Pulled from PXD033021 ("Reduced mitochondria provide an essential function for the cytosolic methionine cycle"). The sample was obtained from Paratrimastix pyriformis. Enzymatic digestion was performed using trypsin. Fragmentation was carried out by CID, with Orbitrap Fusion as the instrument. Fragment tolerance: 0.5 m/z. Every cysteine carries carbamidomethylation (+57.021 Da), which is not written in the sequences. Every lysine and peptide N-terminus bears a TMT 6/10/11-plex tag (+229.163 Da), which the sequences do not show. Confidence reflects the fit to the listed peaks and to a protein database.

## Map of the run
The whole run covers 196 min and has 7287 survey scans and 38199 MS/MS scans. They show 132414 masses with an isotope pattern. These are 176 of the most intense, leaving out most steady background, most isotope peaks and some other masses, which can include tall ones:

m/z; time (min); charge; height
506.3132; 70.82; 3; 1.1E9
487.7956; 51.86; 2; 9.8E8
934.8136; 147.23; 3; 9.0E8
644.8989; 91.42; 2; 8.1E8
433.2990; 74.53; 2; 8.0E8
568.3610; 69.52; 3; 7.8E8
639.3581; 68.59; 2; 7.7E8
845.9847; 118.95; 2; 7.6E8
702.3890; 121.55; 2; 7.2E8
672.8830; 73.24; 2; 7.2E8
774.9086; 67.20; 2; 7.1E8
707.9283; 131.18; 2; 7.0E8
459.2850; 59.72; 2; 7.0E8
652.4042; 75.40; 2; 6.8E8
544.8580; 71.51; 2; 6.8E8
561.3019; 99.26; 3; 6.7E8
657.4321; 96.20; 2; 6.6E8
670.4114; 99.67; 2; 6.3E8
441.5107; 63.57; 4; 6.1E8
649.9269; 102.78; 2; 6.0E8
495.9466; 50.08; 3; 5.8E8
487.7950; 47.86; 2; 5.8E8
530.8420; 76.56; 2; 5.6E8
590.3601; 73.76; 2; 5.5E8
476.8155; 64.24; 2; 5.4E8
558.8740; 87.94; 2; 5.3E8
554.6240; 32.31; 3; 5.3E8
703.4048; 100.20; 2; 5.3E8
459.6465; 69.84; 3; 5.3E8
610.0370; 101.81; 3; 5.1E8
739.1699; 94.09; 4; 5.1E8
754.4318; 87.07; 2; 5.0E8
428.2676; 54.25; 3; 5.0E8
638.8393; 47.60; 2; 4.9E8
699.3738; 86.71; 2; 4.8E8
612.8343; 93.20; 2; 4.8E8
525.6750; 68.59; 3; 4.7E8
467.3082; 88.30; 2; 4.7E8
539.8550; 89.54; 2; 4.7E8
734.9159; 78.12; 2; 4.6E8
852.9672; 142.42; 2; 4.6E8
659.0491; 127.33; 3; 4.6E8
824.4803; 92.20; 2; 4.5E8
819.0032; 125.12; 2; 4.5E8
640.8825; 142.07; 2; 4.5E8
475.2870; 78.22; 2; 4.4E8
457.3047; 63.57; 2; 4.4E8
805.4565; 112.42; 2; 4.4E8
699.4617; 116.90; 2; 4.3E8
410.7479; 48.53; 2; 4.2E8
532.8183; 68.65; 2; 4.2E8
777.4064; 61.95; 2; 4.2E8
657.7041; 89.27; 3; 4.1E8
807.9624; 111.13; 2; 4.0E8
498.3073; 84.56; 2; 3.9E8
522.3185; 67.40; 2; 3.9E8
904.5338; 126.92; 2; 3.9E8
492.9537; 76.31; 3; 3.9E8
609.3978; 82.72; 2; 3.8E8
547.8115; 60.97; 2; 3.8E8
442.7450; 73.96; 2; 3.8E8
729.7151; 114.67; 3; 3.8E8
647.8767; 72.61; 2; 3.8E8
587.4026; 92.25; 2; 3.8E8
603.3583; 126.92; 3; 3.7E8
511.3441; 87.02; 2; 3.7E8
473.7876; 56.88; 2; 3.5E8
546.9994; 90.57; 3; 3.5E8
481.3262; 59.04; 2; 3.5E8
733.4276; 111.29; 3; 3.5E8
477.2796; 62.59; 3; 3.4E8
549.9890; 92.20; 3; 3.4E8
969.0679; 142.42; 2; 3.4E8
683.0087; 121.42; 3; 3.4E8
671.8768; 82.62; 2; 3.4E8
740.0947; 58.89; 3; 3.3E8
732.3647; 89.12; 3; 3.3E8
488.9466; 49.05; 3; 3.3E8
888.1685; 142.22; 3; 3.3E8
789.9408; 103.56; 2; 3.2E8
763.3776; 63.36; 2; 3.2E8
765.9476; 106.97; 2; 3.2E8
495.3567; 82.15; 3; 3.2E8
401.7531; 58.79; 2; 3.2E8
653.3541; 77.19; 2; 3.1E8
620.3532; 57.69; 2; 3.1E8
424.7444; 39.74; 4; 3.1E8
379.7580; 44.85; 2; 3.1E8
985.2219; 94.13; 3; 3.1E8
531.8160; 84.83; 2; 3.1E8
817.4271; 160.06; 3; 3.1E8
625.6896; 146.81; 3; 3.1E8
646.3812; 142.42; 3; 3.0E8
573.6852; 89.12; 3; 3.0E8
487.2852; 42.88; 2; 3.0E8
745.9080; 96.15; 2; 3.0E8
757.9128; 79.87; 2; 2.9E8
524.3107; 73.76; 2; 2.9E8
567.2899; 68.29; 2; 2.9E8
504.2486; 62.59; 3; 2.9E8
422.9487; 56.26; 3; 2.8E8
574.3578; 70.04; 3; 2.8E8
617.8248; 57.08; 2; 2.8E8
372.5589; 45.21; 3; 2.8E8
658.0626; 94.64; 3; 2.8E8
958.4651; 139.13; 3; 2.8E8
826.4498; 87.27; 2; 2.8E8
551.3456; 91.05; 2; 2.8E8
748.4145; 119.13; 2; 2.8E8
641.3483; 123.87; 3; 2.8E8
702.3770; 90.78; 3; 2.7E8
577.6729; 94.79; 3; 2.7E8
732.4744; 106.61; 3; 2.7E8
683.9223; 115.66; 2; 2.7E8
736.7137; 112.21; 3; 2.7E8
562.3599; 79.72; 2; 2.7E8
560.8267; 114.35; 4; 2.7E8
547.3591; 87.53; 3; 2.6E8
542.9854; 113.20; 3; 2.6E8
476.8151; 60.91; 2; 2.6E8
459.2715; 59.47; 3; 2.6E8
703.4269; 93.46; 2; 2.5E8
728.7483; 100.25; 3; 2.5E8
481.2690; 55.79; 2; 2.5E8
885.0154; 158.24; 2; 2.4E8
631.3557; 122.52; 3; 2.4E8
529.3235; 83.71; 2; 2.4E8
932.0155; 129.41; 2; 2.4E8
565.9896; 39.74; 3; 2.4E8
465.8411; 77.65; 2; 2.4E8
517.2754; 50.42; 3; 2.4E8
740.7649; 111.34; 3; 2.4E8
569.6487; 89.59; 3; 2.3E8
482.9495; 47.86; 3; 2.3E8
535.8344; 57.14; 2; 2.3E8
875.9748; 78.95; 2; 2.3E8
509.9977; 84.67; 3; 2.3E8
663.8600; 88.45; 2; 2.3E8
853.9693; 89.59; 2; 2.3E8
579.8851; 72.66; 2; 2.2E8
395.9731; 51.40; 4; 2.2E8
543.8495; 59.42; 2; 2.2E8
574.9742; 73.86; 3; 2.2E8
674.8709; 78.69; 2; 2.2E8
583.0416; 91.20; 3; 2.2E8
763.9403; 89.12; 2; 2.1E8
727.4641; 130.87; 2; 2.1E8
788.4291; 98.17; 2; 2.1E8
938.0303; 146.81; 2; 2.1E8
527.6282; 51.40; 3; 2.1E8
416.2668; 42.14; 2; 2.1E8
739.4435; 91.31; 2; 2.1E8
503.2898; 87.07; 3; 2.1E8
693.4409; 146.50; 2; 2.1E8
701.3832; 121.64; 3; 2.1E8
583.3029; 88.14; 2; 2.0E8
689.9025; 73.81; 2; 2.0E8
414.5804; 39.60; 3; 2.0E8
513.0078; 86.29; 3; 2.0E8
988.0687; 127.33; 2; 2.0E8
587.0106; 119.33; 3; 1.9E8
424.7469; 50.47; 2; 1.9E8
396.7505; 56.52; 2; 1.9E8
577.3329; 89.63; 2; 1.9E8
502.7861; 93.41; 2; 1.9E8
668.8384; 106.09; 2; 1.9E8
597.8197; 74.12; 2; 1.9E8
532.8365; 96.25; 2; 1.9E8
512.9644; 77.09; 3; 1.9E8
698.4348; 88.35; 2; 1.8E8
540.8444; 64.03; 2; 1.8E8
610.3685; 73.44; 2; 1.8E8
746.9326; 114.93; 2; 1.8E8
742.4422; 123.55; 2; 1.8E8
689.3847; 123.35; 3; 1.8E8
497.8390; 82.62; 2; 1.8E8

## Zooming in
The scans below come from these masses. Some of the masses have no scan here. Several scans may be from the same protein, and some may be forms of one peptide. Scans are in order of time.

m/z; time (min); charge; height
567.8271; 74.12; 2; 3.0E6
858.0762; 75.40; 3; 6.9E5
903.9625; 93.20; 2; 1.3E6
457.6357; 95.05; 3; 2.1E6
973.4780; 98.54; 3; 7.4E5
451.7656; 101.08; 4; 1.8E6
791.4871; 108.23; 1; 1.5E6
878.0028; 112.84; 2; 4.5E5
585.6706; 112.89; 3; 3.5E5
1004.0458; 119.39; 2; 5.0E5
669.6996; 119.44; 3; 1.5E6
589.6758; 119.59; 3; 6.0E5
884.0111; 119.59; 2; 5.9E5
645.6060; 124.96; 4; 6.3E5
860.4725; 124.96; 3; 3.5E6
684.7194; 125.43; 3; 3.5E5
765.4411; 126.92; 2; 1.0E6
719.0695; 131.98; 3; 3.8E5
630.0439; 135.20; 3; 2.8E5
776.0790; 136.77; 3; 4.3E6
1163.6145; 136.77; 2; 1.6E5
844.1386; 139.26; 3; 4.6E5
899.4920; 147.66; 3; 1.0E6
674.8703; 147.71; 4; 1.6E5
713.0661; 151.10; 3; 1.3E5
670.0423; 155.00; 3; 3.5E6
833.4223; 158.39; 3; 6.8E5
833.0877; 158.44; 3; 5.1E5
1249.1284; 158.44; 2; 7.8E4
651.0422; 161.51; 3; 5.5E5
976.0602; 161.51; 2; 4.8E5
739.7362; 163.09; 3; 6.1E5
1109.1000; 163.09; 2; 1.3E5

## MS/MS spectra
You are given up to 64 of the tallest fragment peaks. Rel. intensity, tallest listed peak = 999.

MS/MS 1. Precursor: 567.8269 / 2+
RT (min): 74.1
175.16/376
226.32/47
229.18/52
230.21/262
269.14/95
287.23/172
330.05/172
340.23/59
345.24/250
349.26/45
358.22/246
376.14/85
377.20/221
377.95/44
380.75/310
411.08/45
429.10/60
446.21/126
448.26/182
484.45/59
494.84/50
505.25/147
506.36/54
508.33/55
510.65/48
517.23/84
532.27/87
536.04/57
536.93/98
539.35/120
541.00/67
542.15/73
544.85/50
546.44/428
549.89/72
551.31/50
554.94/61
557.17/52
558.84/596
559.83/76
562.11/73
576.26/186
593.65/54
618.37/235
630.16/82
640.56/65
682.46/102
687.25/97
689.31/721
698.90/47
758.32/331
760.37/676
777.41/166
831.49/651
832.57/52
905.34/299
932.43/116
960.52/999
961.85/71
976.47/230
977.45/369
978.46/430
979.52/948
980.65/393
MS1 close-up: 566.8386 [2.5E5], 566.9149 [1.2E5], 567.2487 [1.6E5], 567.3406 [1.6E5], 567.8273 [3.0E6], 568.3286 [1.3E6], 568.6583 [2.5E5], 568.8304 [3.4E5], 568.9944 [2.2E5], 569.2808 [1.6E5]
Candidates: {"FAQLAAER": 0.70, "GAFLAAAER": 0.20}
More than one peptide fits the precursor and some of the fragments.
Ions assigned under the best match: 175.16 -> y1 | 349.26 -> a1 | 358.22 -> y3-NH3 | 377.20 -> b1 | 429.10 -> y4-NH3 | 446.21 -> y4 | 448.26 -> b2 | 542.15 -> y5-NH3 | 558.84 -> prec-H2O²⁺ | 576.26 -> b3 | 687.25 -> y6 | 689.31 -> b4 | 758.32 -> y7 | 760.37 -> b5 | 831.49 -> b6 | 832.57 -> b6 isotope | 960.52 -> b7

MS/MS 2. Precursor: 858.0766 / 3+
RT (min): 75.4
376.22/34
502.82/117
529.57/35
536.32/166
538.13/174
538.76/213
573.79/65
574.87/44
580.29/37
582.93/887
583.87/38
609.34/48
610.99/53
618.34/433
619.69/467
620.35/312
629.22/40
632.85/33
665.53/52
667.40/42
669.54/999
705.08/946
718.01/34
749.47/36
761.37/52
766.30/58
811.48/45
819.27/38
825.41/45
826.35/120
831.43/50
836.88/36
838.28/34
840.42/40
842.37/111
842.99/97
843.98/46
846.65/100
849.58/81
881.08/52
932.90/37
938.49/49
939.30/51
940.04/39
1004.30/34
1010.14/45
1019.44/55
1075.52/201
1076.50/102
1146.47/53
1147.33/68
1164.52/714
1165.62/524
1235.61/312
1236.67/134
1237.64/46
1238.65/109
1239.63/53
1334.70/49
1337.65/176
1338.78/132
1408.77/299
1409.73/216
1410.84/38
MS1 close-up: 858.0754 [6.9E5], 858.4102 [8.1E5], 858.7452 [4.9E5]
Candidates: {"AETTEGGEAYVAPEGDTECK": 0.99}
Ions assigned: 376.22 -> y1 | 502.82 -> b8²⁺ | 536.32 -> y2 | 582.93 -> y8²⁺ | 618.34 -> y9²⁺ | 619.69 -> b10²⁺ | 669.54 -> b11²⁺ | 705.08 -> b12²⁺ | 761.37 -> b5 | 766.30 -> y4 | 840.42 -> y13-H2O²⁺ | 846.65 -> b15²⁺ | 849.58 -> y13²⁺ | 938.49 -> y6 | 1075.52 -> b9 | 1076.50 -> b9 isotope | 1146.47 -> y8-H2O | 1164.52 -> y8 | 1165.62 -> y8 isotope | 1235.61 -> y9 | 1236.67 -> y9 isotope | 1238.65 -> b10 | 1239.63 -> b10 isotope | 1334.70 -> y10 | 1337.65 -> b11 | 1338.78 -> b11 isotope | 1408.77 -> b12 | 1409.73 -> b12 isotope

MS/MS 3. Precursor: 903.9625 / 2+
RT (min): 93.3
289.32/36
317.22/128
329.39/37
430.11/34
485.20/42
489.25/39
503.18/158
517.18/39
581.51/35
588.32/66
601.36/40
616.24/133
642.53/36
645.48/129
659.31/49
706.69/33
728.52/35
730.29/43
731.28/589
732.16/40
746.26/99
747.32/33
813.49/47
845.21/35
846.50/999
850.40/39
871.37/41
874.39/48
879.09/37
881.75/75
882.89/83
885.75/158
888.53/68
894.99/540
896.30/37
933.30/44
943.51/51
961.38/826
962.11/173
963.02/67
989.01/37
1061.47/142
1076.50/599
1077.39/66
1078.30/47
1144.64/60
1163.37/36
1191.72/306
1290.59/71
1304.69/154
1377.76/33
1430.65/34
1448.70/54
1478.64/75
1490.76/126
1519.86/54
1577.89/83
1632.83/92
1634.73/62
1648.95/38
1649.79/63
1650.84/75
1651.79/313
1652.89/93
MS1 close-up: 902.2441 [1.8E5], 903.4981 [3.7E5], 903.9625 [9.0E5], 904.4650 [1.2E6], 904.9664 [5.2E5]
Candidates: {"SWLDDSQTGASAAIR": 0.99}
Ions assigned: 289.32 -> a1 | 317.22 -> b1 | 430.11 -> y4 | 485.20 -> b2-H2O | 503.18 -> b2 | 517.18 -> y5 | 616.24 -> b3 | 645.48 -> y7 | 728.52 -> y8-H2O | 731.28 -> b4 | 732.16 -> b4 isotope | 746.26 -> y8 | 747.32 -> y8 isotope | 846.50 -> b5 | 874.39 -> y9 | 894.99 -> prec-H2O²⁺ | 933.30 -> b6 | 943.51 -> y10-H2O | 961.38 -> y10 | 1061.47 -> b7 | 1076.50 -> y11 | 1077.39 -> y11 isotope | 1144.64 -> b8-H2O | 1191.72 -> y12 | 1290.59 -> b10 | 1304.69 -> y13 | 1377.76 -> b11 | 1430.65 -> b12-H2O | 1448.70 -> b12 | 1490.76 -> y14 | 1519.86 -> b13 | 1632.83 -> b14

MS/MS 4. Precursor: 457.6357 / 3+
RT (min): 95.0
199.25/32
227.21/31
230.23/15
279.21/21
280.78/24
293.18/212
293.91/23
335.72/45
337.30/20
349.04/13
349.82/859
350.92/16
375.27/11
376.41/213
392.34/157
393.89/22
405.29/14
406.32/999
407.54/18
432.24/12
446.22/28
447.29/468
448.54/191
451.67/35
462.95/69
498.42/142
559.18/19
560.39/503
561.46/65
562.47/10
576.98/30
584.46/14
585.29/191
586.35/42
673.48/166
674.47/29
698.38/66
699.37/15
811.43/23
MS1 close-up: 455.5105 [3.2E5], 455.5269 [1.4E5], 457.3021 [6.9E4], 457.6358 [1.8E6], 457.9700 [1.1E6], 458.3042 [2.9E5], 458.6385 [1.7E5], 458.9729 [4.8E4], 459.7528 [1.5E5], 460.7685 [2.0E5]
Candidates: {"FAHLLIAK": 0.99}
Ions assigned: 280.78 -> y3²⁺ | 293.18 -> b3²⁺ | 349.82 -> b4²⁺ | 376.41 -> y1 | 393.89 -> y5²⁺ | 406.32 -> b5²⁺ | 447.29 -> y2 | 451.67 -> prec-H2O³⁺ | 462.95 -> b6²⁺ | 498.42 -> b7²⁺ | 560.39 -> y3 | 561.46 -> y3 isotope | 585.29 -> b3 | 586.35 -> b3 isotope | 673.48 -> y4 | 674.47 -> y4 isotope | 698.38 -> b4 | 699.37 -> b4 isotope | 811.43 -> b5

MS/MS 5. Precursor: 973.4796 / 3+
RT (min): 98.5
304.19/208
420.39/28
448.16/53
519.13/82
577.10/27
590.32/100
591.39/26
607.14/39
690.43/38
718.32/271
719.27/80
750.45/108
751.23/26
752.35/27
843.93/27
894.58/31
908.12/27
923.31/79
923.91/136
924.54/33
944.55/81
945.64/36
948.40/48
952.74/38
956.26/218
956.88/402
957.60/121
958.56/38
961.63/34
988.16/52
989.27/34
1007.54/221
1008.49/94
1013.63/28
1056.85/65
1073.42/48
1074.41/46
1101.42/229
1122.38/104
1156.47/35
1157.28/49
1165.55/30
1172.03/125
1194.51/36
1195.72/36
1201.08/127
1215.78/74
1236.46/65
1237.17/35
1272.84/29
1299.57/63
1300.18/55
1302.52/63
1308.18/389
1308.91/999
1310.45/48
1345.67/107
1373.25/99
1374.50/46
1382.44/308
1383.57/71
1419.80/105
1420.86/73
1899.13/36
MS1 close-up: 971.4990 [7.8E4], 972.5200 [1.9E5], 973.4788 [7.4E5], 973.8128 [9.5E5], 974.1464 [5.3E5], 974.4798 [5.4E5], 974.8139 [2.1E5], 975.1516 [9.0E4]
Candidates: {"SMAAQPEEAAQRPLSDLSMVSADER": 0.99}
Ions assigned: 304.19 -> y2 | 420.39 -> a2 | 448.16 -> b2 | 519.13 -> b3 | 577.10 -> y5 | 590.32 -> b4 | 591.39 -> b4 isotope | 690.43 -> a5 | 718.32 -> b5 | 719.27 -> b5 isotope | 750.45 -> b12²⁺ | 894.58 -> y8 | 923.91 -> y17²⁺ | 944.55 -> b7 | 945.64 -> b7 isotope | 956.88 -> b16²⁺ | 988.16 -> y18²⁺ | 1007.54 -> y9 | 1008.49 -> y9 isotope | 1056.85 -> b18²⁺ | 1073.42 -> b8 | 1101.42 -> y20²⁺ | 1122.38 -> y10 or b19²⁺ | 1172.03 -> b20²⁺ | 1236.46 -> y23²⁺ | 1308.18 -> b23²⁺ | 1419.80 -> y13 | 1420.86 -> y13 isotope

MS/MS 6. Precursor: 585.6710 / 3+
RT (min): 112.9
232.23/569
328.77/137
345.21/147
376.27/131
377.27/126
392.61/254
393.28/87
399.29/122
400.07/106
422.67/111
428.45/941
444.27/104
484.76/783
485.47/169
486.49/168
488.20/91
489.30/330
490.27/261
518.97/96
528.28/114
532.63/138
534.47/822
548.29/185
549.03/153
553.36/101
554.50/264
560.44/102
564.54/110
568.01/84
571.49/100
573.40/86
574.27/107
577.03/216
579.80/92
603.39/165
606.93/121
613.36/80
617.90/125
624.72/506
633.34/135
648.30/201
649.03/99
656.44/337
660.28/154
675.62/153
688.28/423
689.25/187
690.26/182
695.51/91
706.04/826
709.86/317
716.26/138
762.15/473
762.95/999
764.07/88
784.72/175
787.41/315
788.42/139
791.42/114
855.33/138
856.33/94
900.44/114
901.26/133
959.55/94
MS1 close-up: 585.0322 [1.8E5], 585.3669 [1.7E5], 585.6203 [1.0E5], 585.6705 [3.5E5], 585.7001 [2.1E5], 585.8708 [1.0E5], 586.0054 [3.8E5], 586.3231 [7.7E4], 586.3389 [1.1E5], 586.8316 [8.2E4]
Candidates: {"AVQQQALVDEVLGR": 0.90}
Ions assigned: 232.23 -> y2 | 345.21 -> y3 | 428.45 -> b6²⁺ | 444.27 -> y4 | 484.76 -> b7²⁺ | 528.28 -> b3 | 534.47 -> b8²⁺ | 573.40 -> y5 | 656.44 -> b4 or b10²⁺ | 688.28 -> y6 | 689.25 -> y6 isotope | 706.04 -> b11²⁺ | 787.41 -> y7 | 788.42 -> y7 isotope | 900.44 -> y8

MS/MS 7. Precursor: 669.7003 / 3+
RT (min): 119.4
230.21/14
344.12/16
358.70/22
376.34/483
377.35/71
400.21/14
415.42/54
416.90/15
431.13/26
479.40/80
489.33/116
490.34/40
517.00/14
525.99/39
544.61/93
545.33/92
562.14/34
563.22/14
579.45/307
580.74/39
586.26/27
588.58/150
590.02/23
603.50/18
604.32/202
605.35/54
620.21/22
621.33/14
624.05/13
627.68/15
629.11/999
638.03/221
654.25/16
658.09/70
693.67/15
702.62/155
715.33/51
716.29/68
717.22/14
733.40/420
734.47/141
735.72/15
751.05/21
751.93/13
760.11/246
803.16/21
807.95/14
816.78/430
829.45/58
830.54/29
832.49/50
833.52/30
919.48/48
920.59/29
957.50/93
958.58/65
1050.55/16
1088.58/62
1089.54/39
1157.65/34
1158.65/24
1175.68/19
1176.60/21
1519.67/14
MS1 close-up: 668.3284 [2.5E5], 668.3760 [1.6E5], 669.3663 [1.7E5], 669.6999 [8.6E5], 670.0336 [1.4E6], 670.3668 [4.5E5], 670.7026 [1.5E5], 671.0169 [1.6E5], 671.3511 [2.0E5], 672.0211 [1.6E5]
Candidates: {"GLSNDLQMSVEDLK": 0.99}
Ions assigned: 376.34 -> y1 | 377.35 -> y1 isotope | 400.21 -> b2 | 479.40 -> b7²⁺ | 489.33 -> y2 | 490.34 -> y2 isotope | 525.99 -> y7²⁺ | 544.61 -> b8²⁺ | 579.45 -> b9-H2O²⁺ | 586.26 -> y3-H2O | 588.58 -> b9²⁺ | 590.02 -> y8²⁺ | 604.32 -> y3 | 605.35 -> y3 isotope | 629.11 -> b10-H2O²⁺ | 638.03 -> b10²⁺ | 702.62 -> b11²⁺ | 715.33 -> y4-H2O | 733.40 -> y4 | 734.47 -> y4 isotope | 751.05 -> b12-H2O²⁺ | 760.11 -> b12²⁺ | 816.78 -> b13²⁺ | 829.45 -> b6 | 830.54 -> b6 isotope | 832.49 -> y5 | 833.52 -> y5 isotope | 919.48 -> y6 | 920.59 -> y6 isotope | 957.50 -> b7 | 958.58 -> b7 isotope | 1050.55 -> y7 | 1088.58 -> b8 | 1089.54 -> b8 isotope | 1157.65 -> b9-H2O | 1158.65 -> b9-H2O isotope

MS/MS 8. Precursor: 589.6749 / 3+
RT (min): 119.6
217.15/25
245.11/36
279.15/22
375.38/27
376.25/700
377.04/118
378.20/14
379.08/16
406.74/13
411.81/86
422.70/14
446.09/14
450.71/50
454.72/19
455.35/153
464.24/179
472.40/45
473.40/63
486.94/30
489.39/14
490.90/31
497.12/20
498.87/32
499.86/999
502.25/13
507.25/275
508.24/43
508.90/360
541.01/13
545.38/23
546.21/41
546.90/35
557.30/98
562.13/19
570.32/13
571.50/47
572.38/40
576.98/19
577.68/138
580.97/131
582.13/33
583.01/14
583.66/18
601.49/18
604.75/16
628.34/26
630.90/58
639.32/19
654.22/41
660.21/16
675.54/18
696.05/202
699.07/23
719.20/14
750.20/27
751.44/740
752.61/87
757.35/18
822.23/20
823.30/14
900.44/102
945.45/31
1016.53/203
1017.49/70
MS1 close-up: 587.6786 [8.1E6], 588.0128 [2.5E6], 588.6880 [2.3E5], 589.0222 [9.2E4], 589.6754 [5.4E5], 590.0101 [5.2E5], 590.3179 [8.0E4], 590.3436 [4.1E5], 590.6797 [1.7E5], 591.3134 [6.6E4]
Candidates: {"TLLAESTAPFMK": 0.99}
Ions assigned: 376.25 -> y1 | 411.81 -> y5²⁺ | 464.24 -> b7-H2O²⁺ | 473.40 -> b7²⁺ | 499.86 -> b8-H2O²⁺ | 507.25 -> y2 | 508.24 -> y2 isotope | 508.90 -> b8²⁺ | 557.30 -> b3 or b9²⁺ | 628.34 -> b4 | 630.90 -> b10²⁺ | 751.44 -> y4 | 752.61 -> y4 isotope | 945.45 -> b7 | 1016.53 -> b8 | 1017.49 -> b8 isotope

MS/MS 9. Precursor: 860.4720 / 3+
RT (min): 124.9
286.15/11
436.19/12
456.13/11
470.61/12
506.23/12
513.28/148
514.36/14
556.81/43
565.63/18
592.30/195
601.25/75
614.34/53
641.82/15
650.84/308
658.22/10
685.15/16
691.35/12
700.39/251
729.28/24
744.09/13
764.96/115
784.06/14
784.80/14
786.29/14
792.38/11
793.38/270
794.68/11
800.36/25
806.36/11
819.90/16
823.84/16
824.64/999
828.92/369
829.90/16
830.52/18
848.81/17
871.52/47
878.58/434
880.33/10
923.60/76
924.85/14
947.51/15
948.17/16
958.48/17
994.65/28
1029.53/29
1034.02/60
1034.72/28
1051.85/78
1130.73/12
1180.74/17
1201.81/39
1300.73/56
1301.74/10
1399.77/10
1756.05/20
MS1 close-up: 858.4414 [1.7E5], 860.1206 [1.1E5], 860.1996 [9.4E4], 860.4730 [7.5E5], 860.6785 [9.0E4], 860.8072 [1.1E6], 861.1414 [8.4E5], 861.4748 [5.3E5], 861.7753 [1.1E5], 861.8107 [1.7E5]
Candidates: {"AGGADGAAASATAVVEGAVPLTPIQR": 0.99}
Ions assigned: 513.28 -> y4 | 514.36 -> y4 isotope | 592.30 -> b13-H2O²⁺ | 614.34 -> y5 | 650.84 -> b14²⁺ | 700.39 -> b15²⁺ | 729.28 -> b7 | 764.96 -> b16²⁺ | 793.38 -> b17²⁺ | 800.36 -> b8 | 824.64 -> y7 | 828.92 -> b18²⁺ | 871.52 -> b9 | 878.58 -> b19²⁺ | 923.60 -> y8 | 994.65 -> y9 | 1029.53 -> b11 | 1034.02 -> b22²⁺ | 1051.85 -> y10 | 1201.81 -> b13 | 1300.73 -> b14 | 1301.74 -> b14 isotope | 1399.77 -> b15

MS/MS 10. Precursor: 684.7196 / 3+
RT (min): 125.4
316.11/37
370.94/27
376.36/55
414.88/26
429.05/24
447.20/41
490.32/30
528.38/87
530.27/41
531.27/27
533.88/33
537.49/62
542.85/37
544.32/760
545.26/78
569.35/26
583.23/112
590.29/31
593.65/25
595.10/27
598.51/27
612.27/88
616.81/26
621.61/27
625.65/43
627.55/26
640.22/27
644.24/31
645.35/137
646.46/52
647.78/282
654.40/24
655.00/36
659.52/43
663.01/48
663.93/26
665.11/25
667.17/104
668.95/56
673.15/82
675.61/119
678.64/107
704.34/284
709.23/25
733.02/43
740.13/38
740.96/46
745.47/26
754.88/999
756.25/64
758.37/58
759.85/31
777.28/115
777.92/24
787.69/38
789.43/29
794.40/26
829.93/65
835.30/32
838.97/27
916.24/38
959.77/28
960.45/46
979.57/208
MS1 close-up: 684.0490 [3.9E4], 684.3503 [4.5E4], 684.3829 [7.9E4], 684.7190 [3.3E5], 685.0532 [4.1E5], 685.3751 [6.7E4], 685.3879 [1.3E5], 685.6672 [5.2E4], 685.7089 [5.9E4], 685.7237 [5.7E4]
Candidates: {"TEATEFAPFALTPAK": 0.99}
Ions assigned: 376.36 -> y1 | 528.38 -> y8-H2O²⁺ | 544.32 -> y3 | 545.26 -> y3 isotope | 612.27 -> b9²⁺ | 645.35 -> y4 | 647.78 -> b10²⁺ | 678.64 -> prec-H2O³⁺ | 704.34 -> b11²⁺ | 754.88 -> b12²⁺ | 979.57 -> b7

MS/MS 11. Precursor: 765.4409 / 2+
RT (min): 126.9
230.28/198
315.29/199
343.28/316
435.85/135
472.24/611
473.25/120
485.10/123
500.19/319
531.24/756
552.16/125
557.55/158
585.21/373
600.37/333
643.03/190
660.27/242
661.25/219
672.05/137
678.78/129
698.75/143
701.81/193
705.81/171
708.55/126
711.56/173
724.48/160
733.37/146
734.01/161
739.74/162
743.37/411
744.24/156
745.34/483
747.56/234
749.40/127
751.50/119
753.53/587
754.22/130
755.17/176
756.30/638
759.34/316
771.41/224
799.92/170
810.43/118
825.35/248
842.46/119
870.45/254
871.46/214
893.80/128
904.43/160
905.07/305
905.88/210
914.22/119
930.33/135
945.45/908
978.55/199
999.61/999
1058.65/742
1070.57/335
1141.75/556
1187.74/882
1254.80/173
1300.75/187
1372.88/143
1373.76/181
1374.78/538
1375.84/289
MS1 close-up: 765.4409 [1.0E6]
Candidates: {"IELGEVEAALTR": 0.99}
Ions assigned: 315.29 -> a1 | 343.28 -> b1 | 472.24 -> b2 | 473.25 -> b2 isotope | 531.24 -> y5 | 585.21 -> b3 | 660.27 -> y6 | 743.37 -> a5 | 753.53 -> b5-H2O | 756.30 -> prec-H2O²⁺ | 759.34 -> y7 | 771.41 -> b5 | 870.45 -> b6 | 945.45 -> y9 | 999.61 -> b7 | 1058.65 -> y10 | 1070.57 -> b8 | 1141.75 -> b9 | 1187.74 -> y11 | 1254.80 -> b10

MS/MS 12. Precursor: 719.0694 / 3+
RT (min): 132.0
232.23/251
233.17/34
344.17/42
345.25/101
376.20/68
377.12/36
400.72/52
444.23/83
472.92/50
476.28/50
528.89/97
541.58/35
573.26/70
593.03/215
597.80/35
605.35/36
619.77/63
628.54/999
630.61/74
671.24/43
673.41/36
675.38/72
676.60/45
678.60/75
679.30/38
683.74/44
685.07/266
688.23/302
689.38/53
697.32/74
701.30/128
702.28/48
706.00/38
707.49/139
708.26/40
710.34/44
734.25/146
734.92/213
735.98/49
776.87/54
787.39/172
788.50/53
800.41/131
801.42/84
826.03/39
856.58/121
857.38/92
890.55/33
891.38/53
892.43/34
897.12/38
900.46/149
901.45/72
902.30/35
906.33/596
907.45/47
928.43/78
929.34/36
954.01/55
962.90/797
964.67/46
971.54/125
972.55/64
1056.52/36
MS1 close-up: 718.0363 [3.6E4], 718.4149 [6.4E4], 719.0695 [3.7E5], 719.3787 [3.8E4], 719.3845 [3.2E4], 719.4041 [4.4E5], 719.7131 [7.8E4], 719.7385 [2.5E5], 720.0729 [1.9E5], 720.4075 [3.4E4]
Relative to scan 6, the neutral mass is about 400.20 Da heavier. Shared peaks include scan 6's y2, y3, y4, y5, y6, y7 and y8. Shifted by that mass, divided by the ion's charge: that scan's b3 to 928.43 (b7 here), b6²⁺ to 628.54 (b10²⁺ here), b7²⁺ to 685.07 (b11²⁺ here), b8²⁺ to 734.92 (b12²⁺ here), b11²⁺ to 906.33 (b15²⁺ here).
Candidates: {"EGLTAVQQQALVDEVLGR": 0.99}
Ions assigned: 232.23 -> y2 | 345.25 -> y3 | 444.23 -> y4 | 528.89 -> b8²⁺ | 573.26 -> y5 | 593.03 -> b9²⁺ | 628.54 -> b10²⁺ | 671.24 -> y6-NH3 | 685.07 -> b11²⁺ | 688.23 -> y6 | 689.38 -> y6 isotope | 701.30 -> b5 | 702.28 -> b5 isotope | 734.92 -> b12²⁺ | 787.39 -> y7 | 788.50 -> y7 isotope | 800.41 -> b6 | 801.42 -> b6 isotope | 856.58 -> b14²⁺ | 900.46 -> y8 | 901.45 -> y8 isotope | 906.33 -> b15²⁺ | 928.43 -> b7 | 929.34 -> b7 isotope | 962.90 -> b16²⁺ | 971.54 -> y9 | 972.55 -> y9 isotope | 1056.52 -> b8

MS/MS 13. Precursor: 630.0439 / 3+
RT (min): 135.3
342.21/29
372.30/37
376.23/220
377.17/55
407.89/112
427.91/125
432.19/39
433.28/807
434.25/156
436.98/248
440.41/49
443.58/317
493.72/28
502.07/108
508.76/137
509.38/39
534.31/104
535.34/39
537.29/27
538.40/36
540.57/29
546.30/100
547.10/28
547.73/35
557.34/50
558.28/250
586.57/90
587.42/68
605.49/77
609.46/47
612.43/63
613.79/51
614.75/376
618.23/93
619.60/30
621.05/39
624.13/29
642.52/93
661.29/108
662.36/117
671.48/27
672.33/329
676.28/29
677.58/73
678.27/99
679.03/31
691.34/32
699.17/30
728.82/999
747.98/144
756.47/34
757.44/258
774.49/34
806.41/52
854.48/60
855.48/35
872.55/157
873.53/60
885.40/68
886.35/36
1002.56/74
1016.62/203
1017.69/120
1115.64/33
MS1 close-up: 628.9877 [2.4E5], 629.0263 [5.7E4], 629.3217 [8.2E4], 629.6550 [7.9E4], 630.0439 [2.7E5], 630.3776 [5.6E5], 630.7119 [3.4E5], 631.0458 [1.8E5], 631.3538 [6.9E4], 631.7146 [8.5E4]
Candidates: {"AVVMLAAMPLGATGK": 0.99}
Ions assigned: 372.30 -> a2 | 376.23 -> y1 | 377.17 -> y1 isotope | 407.89 -> b6²⁺ | 427.91 -> y7-H2O²⁺ | 433.28 -> y2 | 434.25 -> y2 isotope | 436.98 -> y7²⁺ | 443.58 -> b7²⁺ | 508.76 -> b8²⁺ | 534.31 -> y3 | 535.34 -> y3 isotope | 557.34 -> b9²⁺ | 612.43 -> b4-H2O | 642.52 -> b11²⁺ | 662.36 -> y5 | 678.27 -> b12²⁺ | 728.82 -> b13²⁺ | 747.98 -> b14-H2O²⁺ | 854.48 -> y7-H2O | 872.55 -> y7 | 873.53 -> y7 isotope | 1016.62 -> b8 | 1017.69 -> b8 isotope

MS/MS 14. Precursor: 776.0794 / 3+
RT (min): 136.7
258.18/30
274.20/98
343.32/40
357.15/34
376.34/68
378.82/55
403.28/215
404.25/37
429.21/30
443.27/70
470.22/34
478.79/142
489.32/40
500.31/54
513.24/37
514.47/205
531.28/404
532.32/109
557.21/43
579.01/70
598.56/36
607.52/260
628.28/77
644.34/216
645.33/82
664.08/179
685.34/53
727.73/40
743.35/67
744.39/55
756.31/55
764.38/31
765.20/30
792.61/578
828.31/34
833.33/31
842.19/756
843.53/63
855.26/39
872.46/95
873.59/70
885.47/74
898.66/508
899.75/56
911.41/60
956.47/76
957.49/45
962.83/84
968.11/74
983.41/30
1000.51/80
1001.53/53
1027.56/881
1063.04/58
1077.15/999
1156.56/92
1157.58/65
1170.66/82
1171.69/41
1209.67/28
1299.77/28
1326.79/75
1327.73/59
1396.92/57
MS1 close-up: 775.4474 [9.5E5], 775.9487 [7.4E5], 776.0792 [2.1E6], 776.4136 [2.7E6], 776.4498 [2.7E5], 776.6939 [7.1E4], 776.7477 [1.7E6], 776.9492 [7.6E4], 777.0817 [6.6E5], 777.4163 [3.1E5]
Candidates: {"GAAAGAGAEAAEGLQEVLQEVR": 0.99}
Ions assigned: 274.20 -> y2 | 403.28 -> y3 | 404.25 -> y3 isotope | 429.21 -> b3 | 478.79 -> b10²⁺ | 500.31 -> b4 | 513.24 -> y4-H2O | 514.47 -> b11²⁺ | 531.28 -> y4 | 532.32 -> y4 isotope | 579.01 -> b12²⁺ | 607.52 -> b13²⁺ | 628.28 -> b6 | 644.34 -> y5 | 645.33 -> y5 isotope | 664.08 -> b14²⁺ | 685.34 -> b7 | 743.35 -> y6 | 756.31 -> b8 | 792.61 -> b16²⁺ | 842.19 -> b17²⁺ | 872.46 -> y7 | 898.66 -> b18²⁺ | 956.47 -> b10 | 957.49 -> b10 isotope | 962.83 -> b19²⁺ | 1000.51 -> y8 | 1001.53 -> y8 isotope | 1027.56 -> b11 | 1156.56 -> b12 | 1157.58 -> b12 isotope | 1170.66 -> y10 | 1171.69 -> y10 isotope | 1299.77 -> y11 | 1326.79 -> b14 | 1327.73 -> b14 isotope

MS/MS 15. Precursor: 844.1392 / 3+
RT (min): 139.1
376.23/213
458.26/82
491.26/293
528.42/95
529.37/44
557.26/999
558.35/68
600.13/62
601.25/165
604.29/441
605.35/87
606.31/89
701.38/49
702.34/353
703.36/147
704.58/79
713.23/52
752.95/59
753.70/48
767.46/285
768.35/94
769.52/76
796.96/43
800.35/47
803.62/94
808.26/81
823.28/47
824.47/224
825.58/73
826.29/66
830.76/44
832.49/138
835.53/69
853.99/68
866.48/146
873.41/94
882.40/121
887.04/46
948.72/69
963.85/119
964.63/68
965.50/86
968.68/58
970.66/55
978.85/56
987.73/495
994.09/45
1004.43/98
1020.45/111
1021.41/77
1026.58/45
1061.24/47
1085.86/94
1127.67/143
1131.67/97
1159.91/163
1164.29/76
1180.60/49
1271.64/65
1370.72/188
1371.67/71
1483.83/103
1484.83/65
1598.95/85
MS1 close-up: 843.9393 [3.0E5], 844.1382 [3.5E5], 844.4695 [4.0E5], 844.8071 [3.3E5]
Candidates: {"EVVPIGPPISNATCYVLDK": 0.99}
Ions assigned: 376.23 -> y1 | 458.26 -> b2 | 491.26 -> y2 | 557.26 -> b3 | 558.35 -> b3 isotope | 604.29 -> y3 | 605.35 -> y3 isotope | 702.34 -> b12²⁺ | 752.95 -> b13²⁺ | 767.46 -> b5 | 768.35 -> b5 isotope | 824.47 -> b6 | 825.58 -> b6 isotope | 853.99 -> y13²⁺ | 866.48 -> y5 | 873.41 -> y14-H2O²⁺ | 882.40 -> y14²⁺ | 963.85 -> b16²⁺ | 987.73 -> y16²⁺ | 1020.45 -> b17²⁺ | 1026.58 -> y6 | 1127.67 -> y7 | 1131.67 -> b9 | 1180.60 -> y8-H2O

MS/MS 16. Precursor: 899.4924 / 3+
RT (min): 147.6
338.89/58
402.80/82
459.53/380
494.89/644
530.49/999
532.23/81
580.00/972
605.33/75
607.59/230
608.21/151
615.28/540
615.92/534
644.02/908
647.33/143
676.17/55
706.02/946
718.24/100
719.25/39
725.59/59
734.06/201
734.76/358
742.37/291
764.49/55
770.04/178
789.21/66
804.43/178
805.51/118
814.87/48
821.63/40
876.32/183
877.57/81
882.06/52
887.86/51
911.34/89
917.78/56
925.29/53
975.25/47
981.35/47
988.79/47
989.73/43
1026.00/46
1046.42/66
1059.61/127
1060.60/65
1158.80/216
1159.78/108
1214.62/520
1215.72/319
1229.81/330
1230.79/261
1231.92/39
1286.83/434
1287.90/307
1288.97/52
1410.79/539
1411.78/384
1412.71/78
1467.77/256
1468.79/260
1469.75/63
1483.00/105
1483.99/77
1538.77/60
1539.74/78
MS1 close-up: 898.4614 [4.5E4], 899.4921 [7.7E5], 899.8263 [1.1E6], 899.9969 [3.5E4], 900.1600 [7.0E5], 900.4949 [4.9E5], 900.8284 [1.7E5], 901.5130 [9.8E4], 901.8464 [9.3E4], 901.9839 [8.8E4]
Candidates: {"YIVAQLAAVAGPVPAAVSAADGGDAGR": 0.99}
Ions assigned: 402.80 -> b5²⁺ | 459.53 -> b6²⁺ | 494.89 -> b7²⁺ | 530.49 -> b8²⁺ | 532.23 -> y6 | 580.00 -> b9²⁺ | 605.33 -> b3 | 608.21 -> y14²⁺ | 644.02 -> b11²⁺ | 647.33 -> y7 | 706.02 -> y16²⁺ | 718.24 -> y8 | 719.25 -> y8 isotope | 725.59 -> y17-H2O²⁺ | 734.76 -> y17²⁺ | 742.37 -> b13²⁺ | 770.04 -> y18²⁺ | 804.43 -> b5 | 805.51 -> b5 isotope | 876.32 -> y10 | 911.34 -> b17²⁺ | 917.78 -> b6 | 981.35 -> b19-H2O²⁺ | 988.79 -> b7 | 1059.61 -> b8 | 1060.60 -> b8 isotope | 1158.80 -> b9 | 1159.78 -> b9 isotope | 1214.62 -> y14 | 1215.72 -> y14 isotope | 1229.81 -> b10 | 1230.79 -> b10 isotope | 1286.83 -> b11 | 1287.90 -> b11 isotope | 1410.79 -> y16 | 1411.78 -> y16 isotope | 1467.77 -> y17 | 1468.79 -> y17 isotope | 1483.00 -> b13 | 1483.99 -> b13 isotope | 1538.77 -> y18

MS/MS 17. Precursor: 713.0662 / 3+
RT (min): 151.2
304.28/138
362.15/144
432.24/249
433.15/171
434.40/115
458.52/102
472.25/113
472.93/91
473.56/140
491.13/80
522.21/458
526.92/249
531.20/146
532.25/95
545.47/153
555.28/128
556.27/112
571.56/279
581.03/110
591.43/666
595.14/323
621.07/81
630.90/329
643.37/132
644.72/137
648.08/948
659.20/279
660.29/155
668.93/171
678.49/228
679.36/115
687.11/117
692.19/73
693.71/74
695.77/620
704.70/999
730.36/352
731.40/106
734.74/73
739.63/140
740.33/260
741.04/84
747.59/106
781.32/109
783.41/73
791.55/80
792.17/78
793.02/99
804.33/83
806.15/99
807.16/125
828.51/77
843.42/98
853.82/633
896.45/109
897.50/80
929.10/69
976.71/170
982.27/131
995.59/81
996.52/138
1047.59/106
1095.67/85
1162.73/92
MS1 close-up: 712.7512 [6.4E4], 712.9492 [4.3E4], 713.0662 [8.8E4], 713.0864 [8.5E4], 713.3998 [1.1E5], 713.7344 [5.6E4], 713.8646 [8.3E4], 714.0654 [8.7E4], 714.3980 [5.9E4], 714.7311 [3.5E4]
Candidates: {"IGGPEQGLAELLAQVQER": 0.90}
Ions assigned: 304.28 -> y2 | 432.24 -> y3 | 526.92 -> b9²⁺ | 531.20 -> y4 | 591.43 -> b10²⁺ | 648.08 -> b11²⁺ | 659.20 -> y5 | 660.29 -> y5 isotope | 695.77 -> b12-H2O²⁺ | 704.70 -> b12²⁺ | 730.36 -> y6 | 731.40 -> y6 isotope | 792.17 -> y14²⁺ | 804.33 -> b14²⁺ | 843.42 -> y7 | 853.82 -> b15²⁺ | 982.27 -> b17²⁺

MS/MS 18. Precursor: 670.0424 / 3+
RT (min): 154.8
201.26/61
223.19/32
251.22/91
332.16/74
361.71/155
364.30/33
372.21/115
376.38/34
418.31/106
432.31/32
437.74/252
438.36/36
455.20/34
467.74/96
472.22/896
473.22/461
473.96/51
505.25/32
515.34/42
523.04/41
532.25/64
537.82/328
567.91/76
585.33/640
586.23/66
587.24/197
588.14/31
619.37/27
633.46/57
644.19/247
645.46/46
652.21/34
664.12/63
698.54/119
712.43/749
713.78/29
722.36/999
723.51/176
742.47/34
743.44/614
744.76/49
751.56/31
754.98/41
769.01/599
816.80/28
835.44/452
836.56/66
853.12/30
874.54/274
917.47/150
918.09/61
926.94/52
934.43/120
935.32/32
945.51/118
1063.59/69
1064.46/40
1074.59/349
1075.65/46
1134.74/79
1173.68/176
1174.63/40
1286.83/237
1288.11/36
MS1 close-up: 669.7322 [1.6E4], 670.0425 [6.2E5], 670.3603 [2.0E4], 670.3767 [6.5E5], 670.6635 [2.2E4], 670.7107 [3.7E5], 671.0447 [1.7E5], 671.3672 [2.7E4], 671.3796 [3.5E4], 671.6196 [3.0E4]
Candidates: {"TLAEVMAEVLHLPAER": 0.99}
Ions assigned: 361.71 -> y6²⁺ | 372.21 -> b5²⁺ | 418.31 -> y7²⁺ | 437.74 -> b6²⁺ | 455.20 -> y4-NH3 | 467.74 -> y8²⁺ | 472.22 -> y4 | 515.34 -> b3 | 532.25 -> y9²⁺ | 537.82 -> b8²⁺ | 567.91 -> y10²⁺ | 585.33 -> y5 | 586.23 -> y5 isotope | 587.24 -> b9²⁺ | 633.46 -> y11²⁺ | 644.19 -> b10²⁺ or b4 | 712.43 -> b11²⁺ | 722.36 -> y6 | 723.51 -> y6 isotope | 743.44 -> b5 | 769.01 -> b12²⁺ | 835.44 -> y7 | 836.56 -> y7 isotope | 853.12 -> b14²⁺ | 874.54 -> b6 | 917.47 -> b15²⁺ or y8-NH3 | 934.43 -> y8 | 935.32 -> y8 isotope | 945.51 -> b7 | 1063.59 -> y9 | 1064.46 -> y9 isotope | 1074.59 -> b8 | 1075.65 -> b8 isotope | 1134.74 -> y10 | 1173.68 -> b9 | 1174.63 -> b9 isotope | 1286.83 -> b10

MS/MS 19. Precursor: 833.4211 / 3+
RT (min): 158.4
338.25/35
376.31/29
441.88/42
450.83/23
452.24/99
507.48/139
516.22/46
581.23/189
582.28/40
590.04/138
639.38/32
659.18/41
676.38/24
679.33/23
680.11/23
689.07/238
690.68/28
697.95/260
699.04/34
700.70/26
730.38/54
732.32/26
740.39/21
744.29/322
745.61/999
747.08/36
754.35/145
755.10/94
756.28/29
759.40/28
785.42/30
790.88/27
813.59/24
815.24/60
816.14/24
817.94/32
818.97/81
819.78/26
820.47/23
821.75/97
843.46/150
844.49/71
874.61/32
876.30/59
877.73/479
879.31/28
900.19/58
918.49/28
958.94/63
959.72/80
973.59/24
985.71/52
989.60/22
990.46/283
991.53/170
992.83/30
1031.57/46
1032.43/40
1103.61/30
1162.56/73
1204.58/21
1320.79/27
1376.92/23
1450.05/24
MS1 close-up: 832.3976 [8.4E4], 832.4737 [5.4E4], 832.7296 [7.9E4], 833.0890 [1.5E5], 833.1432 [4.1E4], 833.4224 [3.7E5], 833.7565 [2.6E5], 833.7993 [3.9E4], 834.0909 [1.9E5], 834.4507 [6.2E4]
Candidates: {"ATGAEATSLFDTLFVYENYR picked at isotope +1": 0.99}
Ions assigned: 338.25 -> y2 | 452.24 -> y3 | 581.23 -> y4 | 582.28 -> y4 isotope | 590.04 -> b10²⁺ | 689.07 -> b12-H2O²⁺ | 697.95 -> b12²⁺ | 730.38 -> b6 | 744.29 -> y5 | 745.61 -> b13-H2O²⁺ | 754.35 -> b13²⁺ | 818.97 -> b14-H2O²⁺ | 843.46 -> y6 | 844.49 -> y6 isotope | 877.73 -> b15²⁺ | 918.49 -> b8 | 958.94 -> b16²⁺ | 990.46 -> y7 | 991.53 -> y7 isotope | 1031.57 -> b9 | 1103.61 -> y8 | 1204.58 -> y9

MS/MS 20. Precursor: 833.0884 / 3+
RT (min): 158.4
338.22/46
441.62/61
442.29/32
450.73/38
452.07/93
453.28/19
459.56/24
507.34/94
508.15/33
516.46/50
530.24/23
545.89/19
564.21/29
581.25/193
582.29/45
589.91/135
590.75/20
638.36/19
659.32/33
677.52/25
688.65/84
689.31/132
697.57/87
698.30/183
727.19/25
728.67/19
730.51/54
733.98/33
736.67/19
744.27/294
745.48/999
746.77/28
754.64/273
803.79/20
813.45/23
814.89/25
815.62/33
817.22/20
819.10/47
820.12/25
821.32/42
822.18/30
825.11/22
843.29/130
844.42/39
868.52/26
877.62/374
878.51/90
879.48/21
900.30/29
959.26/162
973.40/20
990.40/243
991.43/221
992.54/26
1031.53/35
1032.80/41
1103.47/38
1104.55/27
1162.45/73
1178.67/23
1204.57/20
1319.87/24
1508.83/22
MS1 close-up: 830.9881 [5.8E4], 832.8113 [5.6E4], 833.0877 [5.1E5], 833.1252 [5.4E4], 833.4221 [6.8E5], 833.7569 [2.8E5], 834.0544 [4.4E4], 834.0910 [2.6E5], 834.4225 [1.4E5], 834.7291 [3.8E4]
Candidates: {"ATGAEATSLFDTLFVYENYR": 0.99}
Ions assigned: 338.22 -> y2 | 452.07 -> y3 | 530.24 -> b4 | 564.21 -> y4-NH3 | 581.25 -> y4 | 582.29 -> y4 isotope | 589.91 -> b10²⁺ | 659.32 -> b5 | 688.65 -> b12-H2O²⁺ | 698.30 -> b12²⁺ | 733.98 -> y11²⁺ | 744.27 -> y5 | 745.48 -> b13-H2O²⁺ | 754.64 -> b13²⁺ | 813.45 -> b7-H2O | 843.29 -> y6 | 844.42 -> y6 isotope | 868.52 -> b15-H2O²⁺ | 877.62 -> b15²⁺ | 959.26 -> b16²⁺ | 990.40 -> y7 | 1031.53 -> b9 | 1103.47 -> y8 | 1104.55 -> y8 isotope | 1178.67 -> b10 | 1204.57 -> y9

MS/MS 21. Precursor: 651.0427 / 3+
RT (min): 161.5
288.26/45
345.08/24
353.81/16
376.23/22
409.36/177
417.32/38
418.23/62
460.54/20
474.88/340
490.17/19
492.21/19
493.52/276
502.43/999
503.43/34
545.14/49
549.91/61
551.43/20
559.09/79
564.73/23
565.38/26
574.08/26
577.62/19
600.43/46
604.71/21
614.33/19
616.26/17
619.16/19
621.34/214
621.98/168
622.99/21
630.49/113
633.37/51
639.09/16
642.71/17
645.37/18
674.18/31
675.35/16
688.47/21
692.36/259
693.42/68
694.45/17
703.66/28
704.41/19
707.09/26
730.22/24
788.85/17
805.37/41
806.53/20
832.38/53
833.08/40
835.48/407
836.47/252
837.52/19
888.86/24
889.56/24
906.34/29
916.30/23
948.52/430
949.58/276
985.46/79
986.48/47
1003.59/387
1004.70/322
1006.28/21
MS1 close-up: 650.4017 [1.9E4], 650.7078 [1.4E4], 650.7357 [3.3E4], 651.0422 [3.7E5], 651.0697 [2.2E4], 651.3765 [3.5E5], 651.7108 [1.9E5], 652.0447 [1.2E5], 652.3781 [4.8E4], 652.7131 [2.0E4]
Candidates: {"VYLTEIPTIFQELR": 0.99}
Ions assigned: 288.26 -> y2 | 417.32 -> y3 | 474.88 -> b6²⁺ | 493.52 -> y8-H2O²⁺ | 502.43 -> y8²⁺ | 621.34 -> b9-H2O²⁺ | 630.49 -> b9²⁺ | 688.47 -> b4-H2O | 692.36 -> y5 | 693.42 -> y5 isotope | 805.37 -> y6 | 806.53 -> y6 isotope | 835.48 -> b5 | 836.47 -> b5 isotope | 948.52 -> b6 | 949.58 -> b6 isotope | 1003.59 -> y8

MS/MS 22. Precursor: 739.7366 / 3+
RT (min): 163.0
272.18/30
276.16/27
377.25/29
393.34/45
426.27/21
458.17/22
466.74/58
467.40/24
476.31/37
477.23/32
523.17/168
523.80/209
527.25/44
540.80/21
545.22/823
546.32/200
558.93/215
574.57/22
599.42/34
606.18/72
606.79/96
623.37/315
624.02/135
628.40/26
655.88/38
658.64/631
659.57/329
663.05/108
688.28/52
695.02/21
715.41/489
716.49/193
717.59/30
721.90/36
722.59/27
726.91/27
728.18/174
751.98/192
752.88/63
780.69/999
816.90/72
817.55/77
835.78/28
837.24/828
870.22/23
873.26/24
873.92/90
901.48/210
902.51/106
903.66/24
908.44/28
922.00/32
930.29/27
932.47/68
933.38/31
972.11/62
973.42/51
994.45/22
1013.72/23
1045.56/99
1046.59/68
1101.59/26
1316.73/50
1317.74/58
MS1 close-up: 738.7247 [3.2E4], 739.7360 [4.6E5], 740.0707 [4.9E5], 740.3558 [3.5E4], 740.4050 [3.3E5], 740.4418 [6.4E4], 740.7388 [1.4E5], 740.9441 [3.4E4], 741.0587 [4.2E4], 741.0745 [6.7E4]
Candidates: {"FVPDPFIAEAWGLPATTR": 0.99}
Ions assigned: 276.16 -> y2 | 476.31 -> b2 | 527.25 -> y5-H2O | 545.22 -> y5 | 546.32 -> y5 isotope | 558.93 -> b8²⁺ | 623.37 -> b9²⁺ | 658.64 -> b10²⁺ | 688.28 -> b4 | 715.41 -> y7 | 716.49 -> y7 isotope | 751.98 -> b11²⁺ | 780.69 -> b12²⁺ | 837.24 -> b13²⁺ | 901.48 -> y8 | 902.51 -> y8 isotope | 932.47 -> b6 | 933.38 -> b6 isotope | 1045.56 -> b7 | 1046.59 -> b7 isotope | 1101.59 -> y10 | 1316.73 -> b10

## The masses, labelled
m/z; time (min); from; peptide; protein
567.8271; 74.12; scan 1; FAQLAAER (uncertain); -
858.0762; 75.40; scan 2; AETTEGGEAYVAPEGDTECK; Linear gramicidin synthase subunit C (A0ABQ8UQN4)
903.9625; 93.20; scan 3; SWLDDSQTGASAAIR; Linear gramicidin synthase subunit C (A0ABQ8UQN4)
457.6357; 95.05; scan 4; FAHLLIAK; Eukaryotic translation initiation factor 3 30 kDa subunit (A0ABQ8UHV4)
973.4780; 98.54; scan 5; SMAAQPEEAAQRPLSDLSMVSADER; Linear gramicidin synthase subunit C (A0ABQ8UQN4)
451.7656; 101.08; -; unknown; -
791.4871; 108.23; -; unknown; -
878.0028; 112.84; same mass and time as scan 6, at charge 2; AVQQQALVDEVLGR; Linear gramicidin synthase subunit C (A0ABQ8UQN4)
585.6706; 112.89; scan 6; AVQQQALVDEVLGR; Linear gramicidin synthase subunit C (A0ABQ8UQN4)
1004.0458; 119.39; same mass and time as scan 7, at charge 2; GLSNDLQMSVEDLK; Eukaryotic translation initiation factor 3 30 kDa subunit (A0ABQ8UHV4)
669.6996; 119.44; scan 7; GLSNDLQMSVEDLK; Eukaryotic translation initiation factor 3 30 kDa subunit (A0ABQ8UHV4)
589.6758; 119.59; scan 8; TLLAESTAPFMK; Linear gramicidin synthase subunit C (A0ABQ8UQN4)
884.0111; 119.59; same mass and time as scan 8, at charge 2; TLLAESTAPFMK; Linear gramicidin synthase subunit C (A0ABQ8UQN4)
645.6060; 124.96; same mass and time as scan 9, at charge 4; AGGADGAAASATAVVEGAVPLTPIQR; Linear gramicidin synthase subunit C (A0ABQ8UQN4)
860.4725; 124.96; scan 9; AGGADGAAASATAVVEGAVPLTPIQR; Linear gramicidin synthase subunit C (A0ABQ8UQN4)
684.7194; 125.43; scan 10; TEATEFAPFALTPAK; Linear gramicidin synthase subunit C (A0ABQ8UQN4)
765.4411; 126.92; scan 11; IELGEVEAALTR; Linear gramicidin synthase subunit C (A0ABQ8UQN4)
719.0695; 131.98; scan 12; EGLTAVQQQALVDEVLGR; Linear gramicidin synthase subunit C (A0ABQ8UQN4)
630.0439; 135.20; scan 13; AVVMLAAMPLGATGK; Linear gramicidin synthase subunit C (A0ABQ8UQN4)
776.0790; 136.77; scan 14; GAAAGAGAEAAEGLQEVLQEVR; Linear gramicidin synthase subunit C (A0ABQ8UQN4)
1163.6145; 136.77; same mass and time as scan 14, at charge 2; GAAAGAGAEAAEGLQEVLQEVR; Linear gramicidin synthase subunit C (A0ABQ8UQN4)
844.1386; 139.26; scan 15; EVVPIGPPISNATCYVLDK; Linear gramicidin synthase subunit C (A0ABQ8UQN4)
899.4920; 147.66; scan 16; YIVAQLAAVAGPVPAAVSAADGGDAGR; Linear gramicidin synthase subunit C (A0ABQ8UQN4)
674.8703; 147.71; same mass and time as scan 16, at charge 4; YIVAQLAAVAGPVPAAVSAADGGDAGR; Linear gramicidin synthase subunit C (A0ABQ8UQN4)
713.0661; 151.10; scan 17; IGGPEQGLAELLAQVQER; Linear gramicidin synthase subunit C (A0ABQ8UQN4)
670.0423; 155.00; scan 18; TLAEVMAEVLHLPAER; Linear gramicidin synthase subunit C (A0ABQ8UQN4)
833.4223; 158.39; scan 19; ATGAEATSLFDTLFVYENYR picked at isotope +1; Linear gramicidin synthase subunit C (A0ABQ8UQN4)
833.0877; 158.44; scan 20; ATGAEATSLFDTLFVYENYR; Linear gramicidin synthase subunit C (A0ABQ8UQN4)
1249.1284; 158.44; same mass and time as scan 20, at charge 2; ATGAEATSLFDTLFVYENYR; Linear gramicidin synthase subunit C (A0ABQ8UQN4)
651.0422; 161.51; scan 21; VYLTEIPTIFQELR; Linear gramicidin synthase subunit C (A0ABQ8UQN4)
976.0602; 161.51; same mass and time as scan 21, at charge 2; VYLTEIPTIFQELR; Linear gramicidin synthase subunit C (A0ABQ8UQN4)
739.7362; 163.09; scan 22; FVPDPFIAEAWGLPATTR; Linear gramicidin synthase subunit C (A0ABQ8UQN4)
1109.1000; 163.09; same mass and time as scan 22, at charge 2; FVPDPFIAEAWGLPATTR; Linear gramicidin synthase subunit C (A0ABQ8UQN4)

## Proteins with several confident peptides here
- Scans 2, 3, 5, 6, 8, 9, 10, 11, 12, 13, 14, 15, 16, 17, 18, 19, 20, 21 and 22: 18 peptides of Linear gramicidin synthase subunit C (PAPYR_2616, A0ABQ8UQN4). These scans cover residues 547-561, 758-784, 1230-1244, 1770-1781, 2068-2083, 2143-2168, 2225-2246, 2699-2716, 3023-3040, 4449-4460, 5588-5607, 5712-5736, 6446-6460, 7585-7598, 7703-7720, 9497-9515 and 11557-11576 of its 11905 residues.
- Scans 4 and 7: 2 peptides of Eukaryotic translation initiation factor 3 30 kDa subunit (PAPYR_5336, A0ABQ8UHV4). These scans cover residues 75-82 and 102-115 of its 160 residues.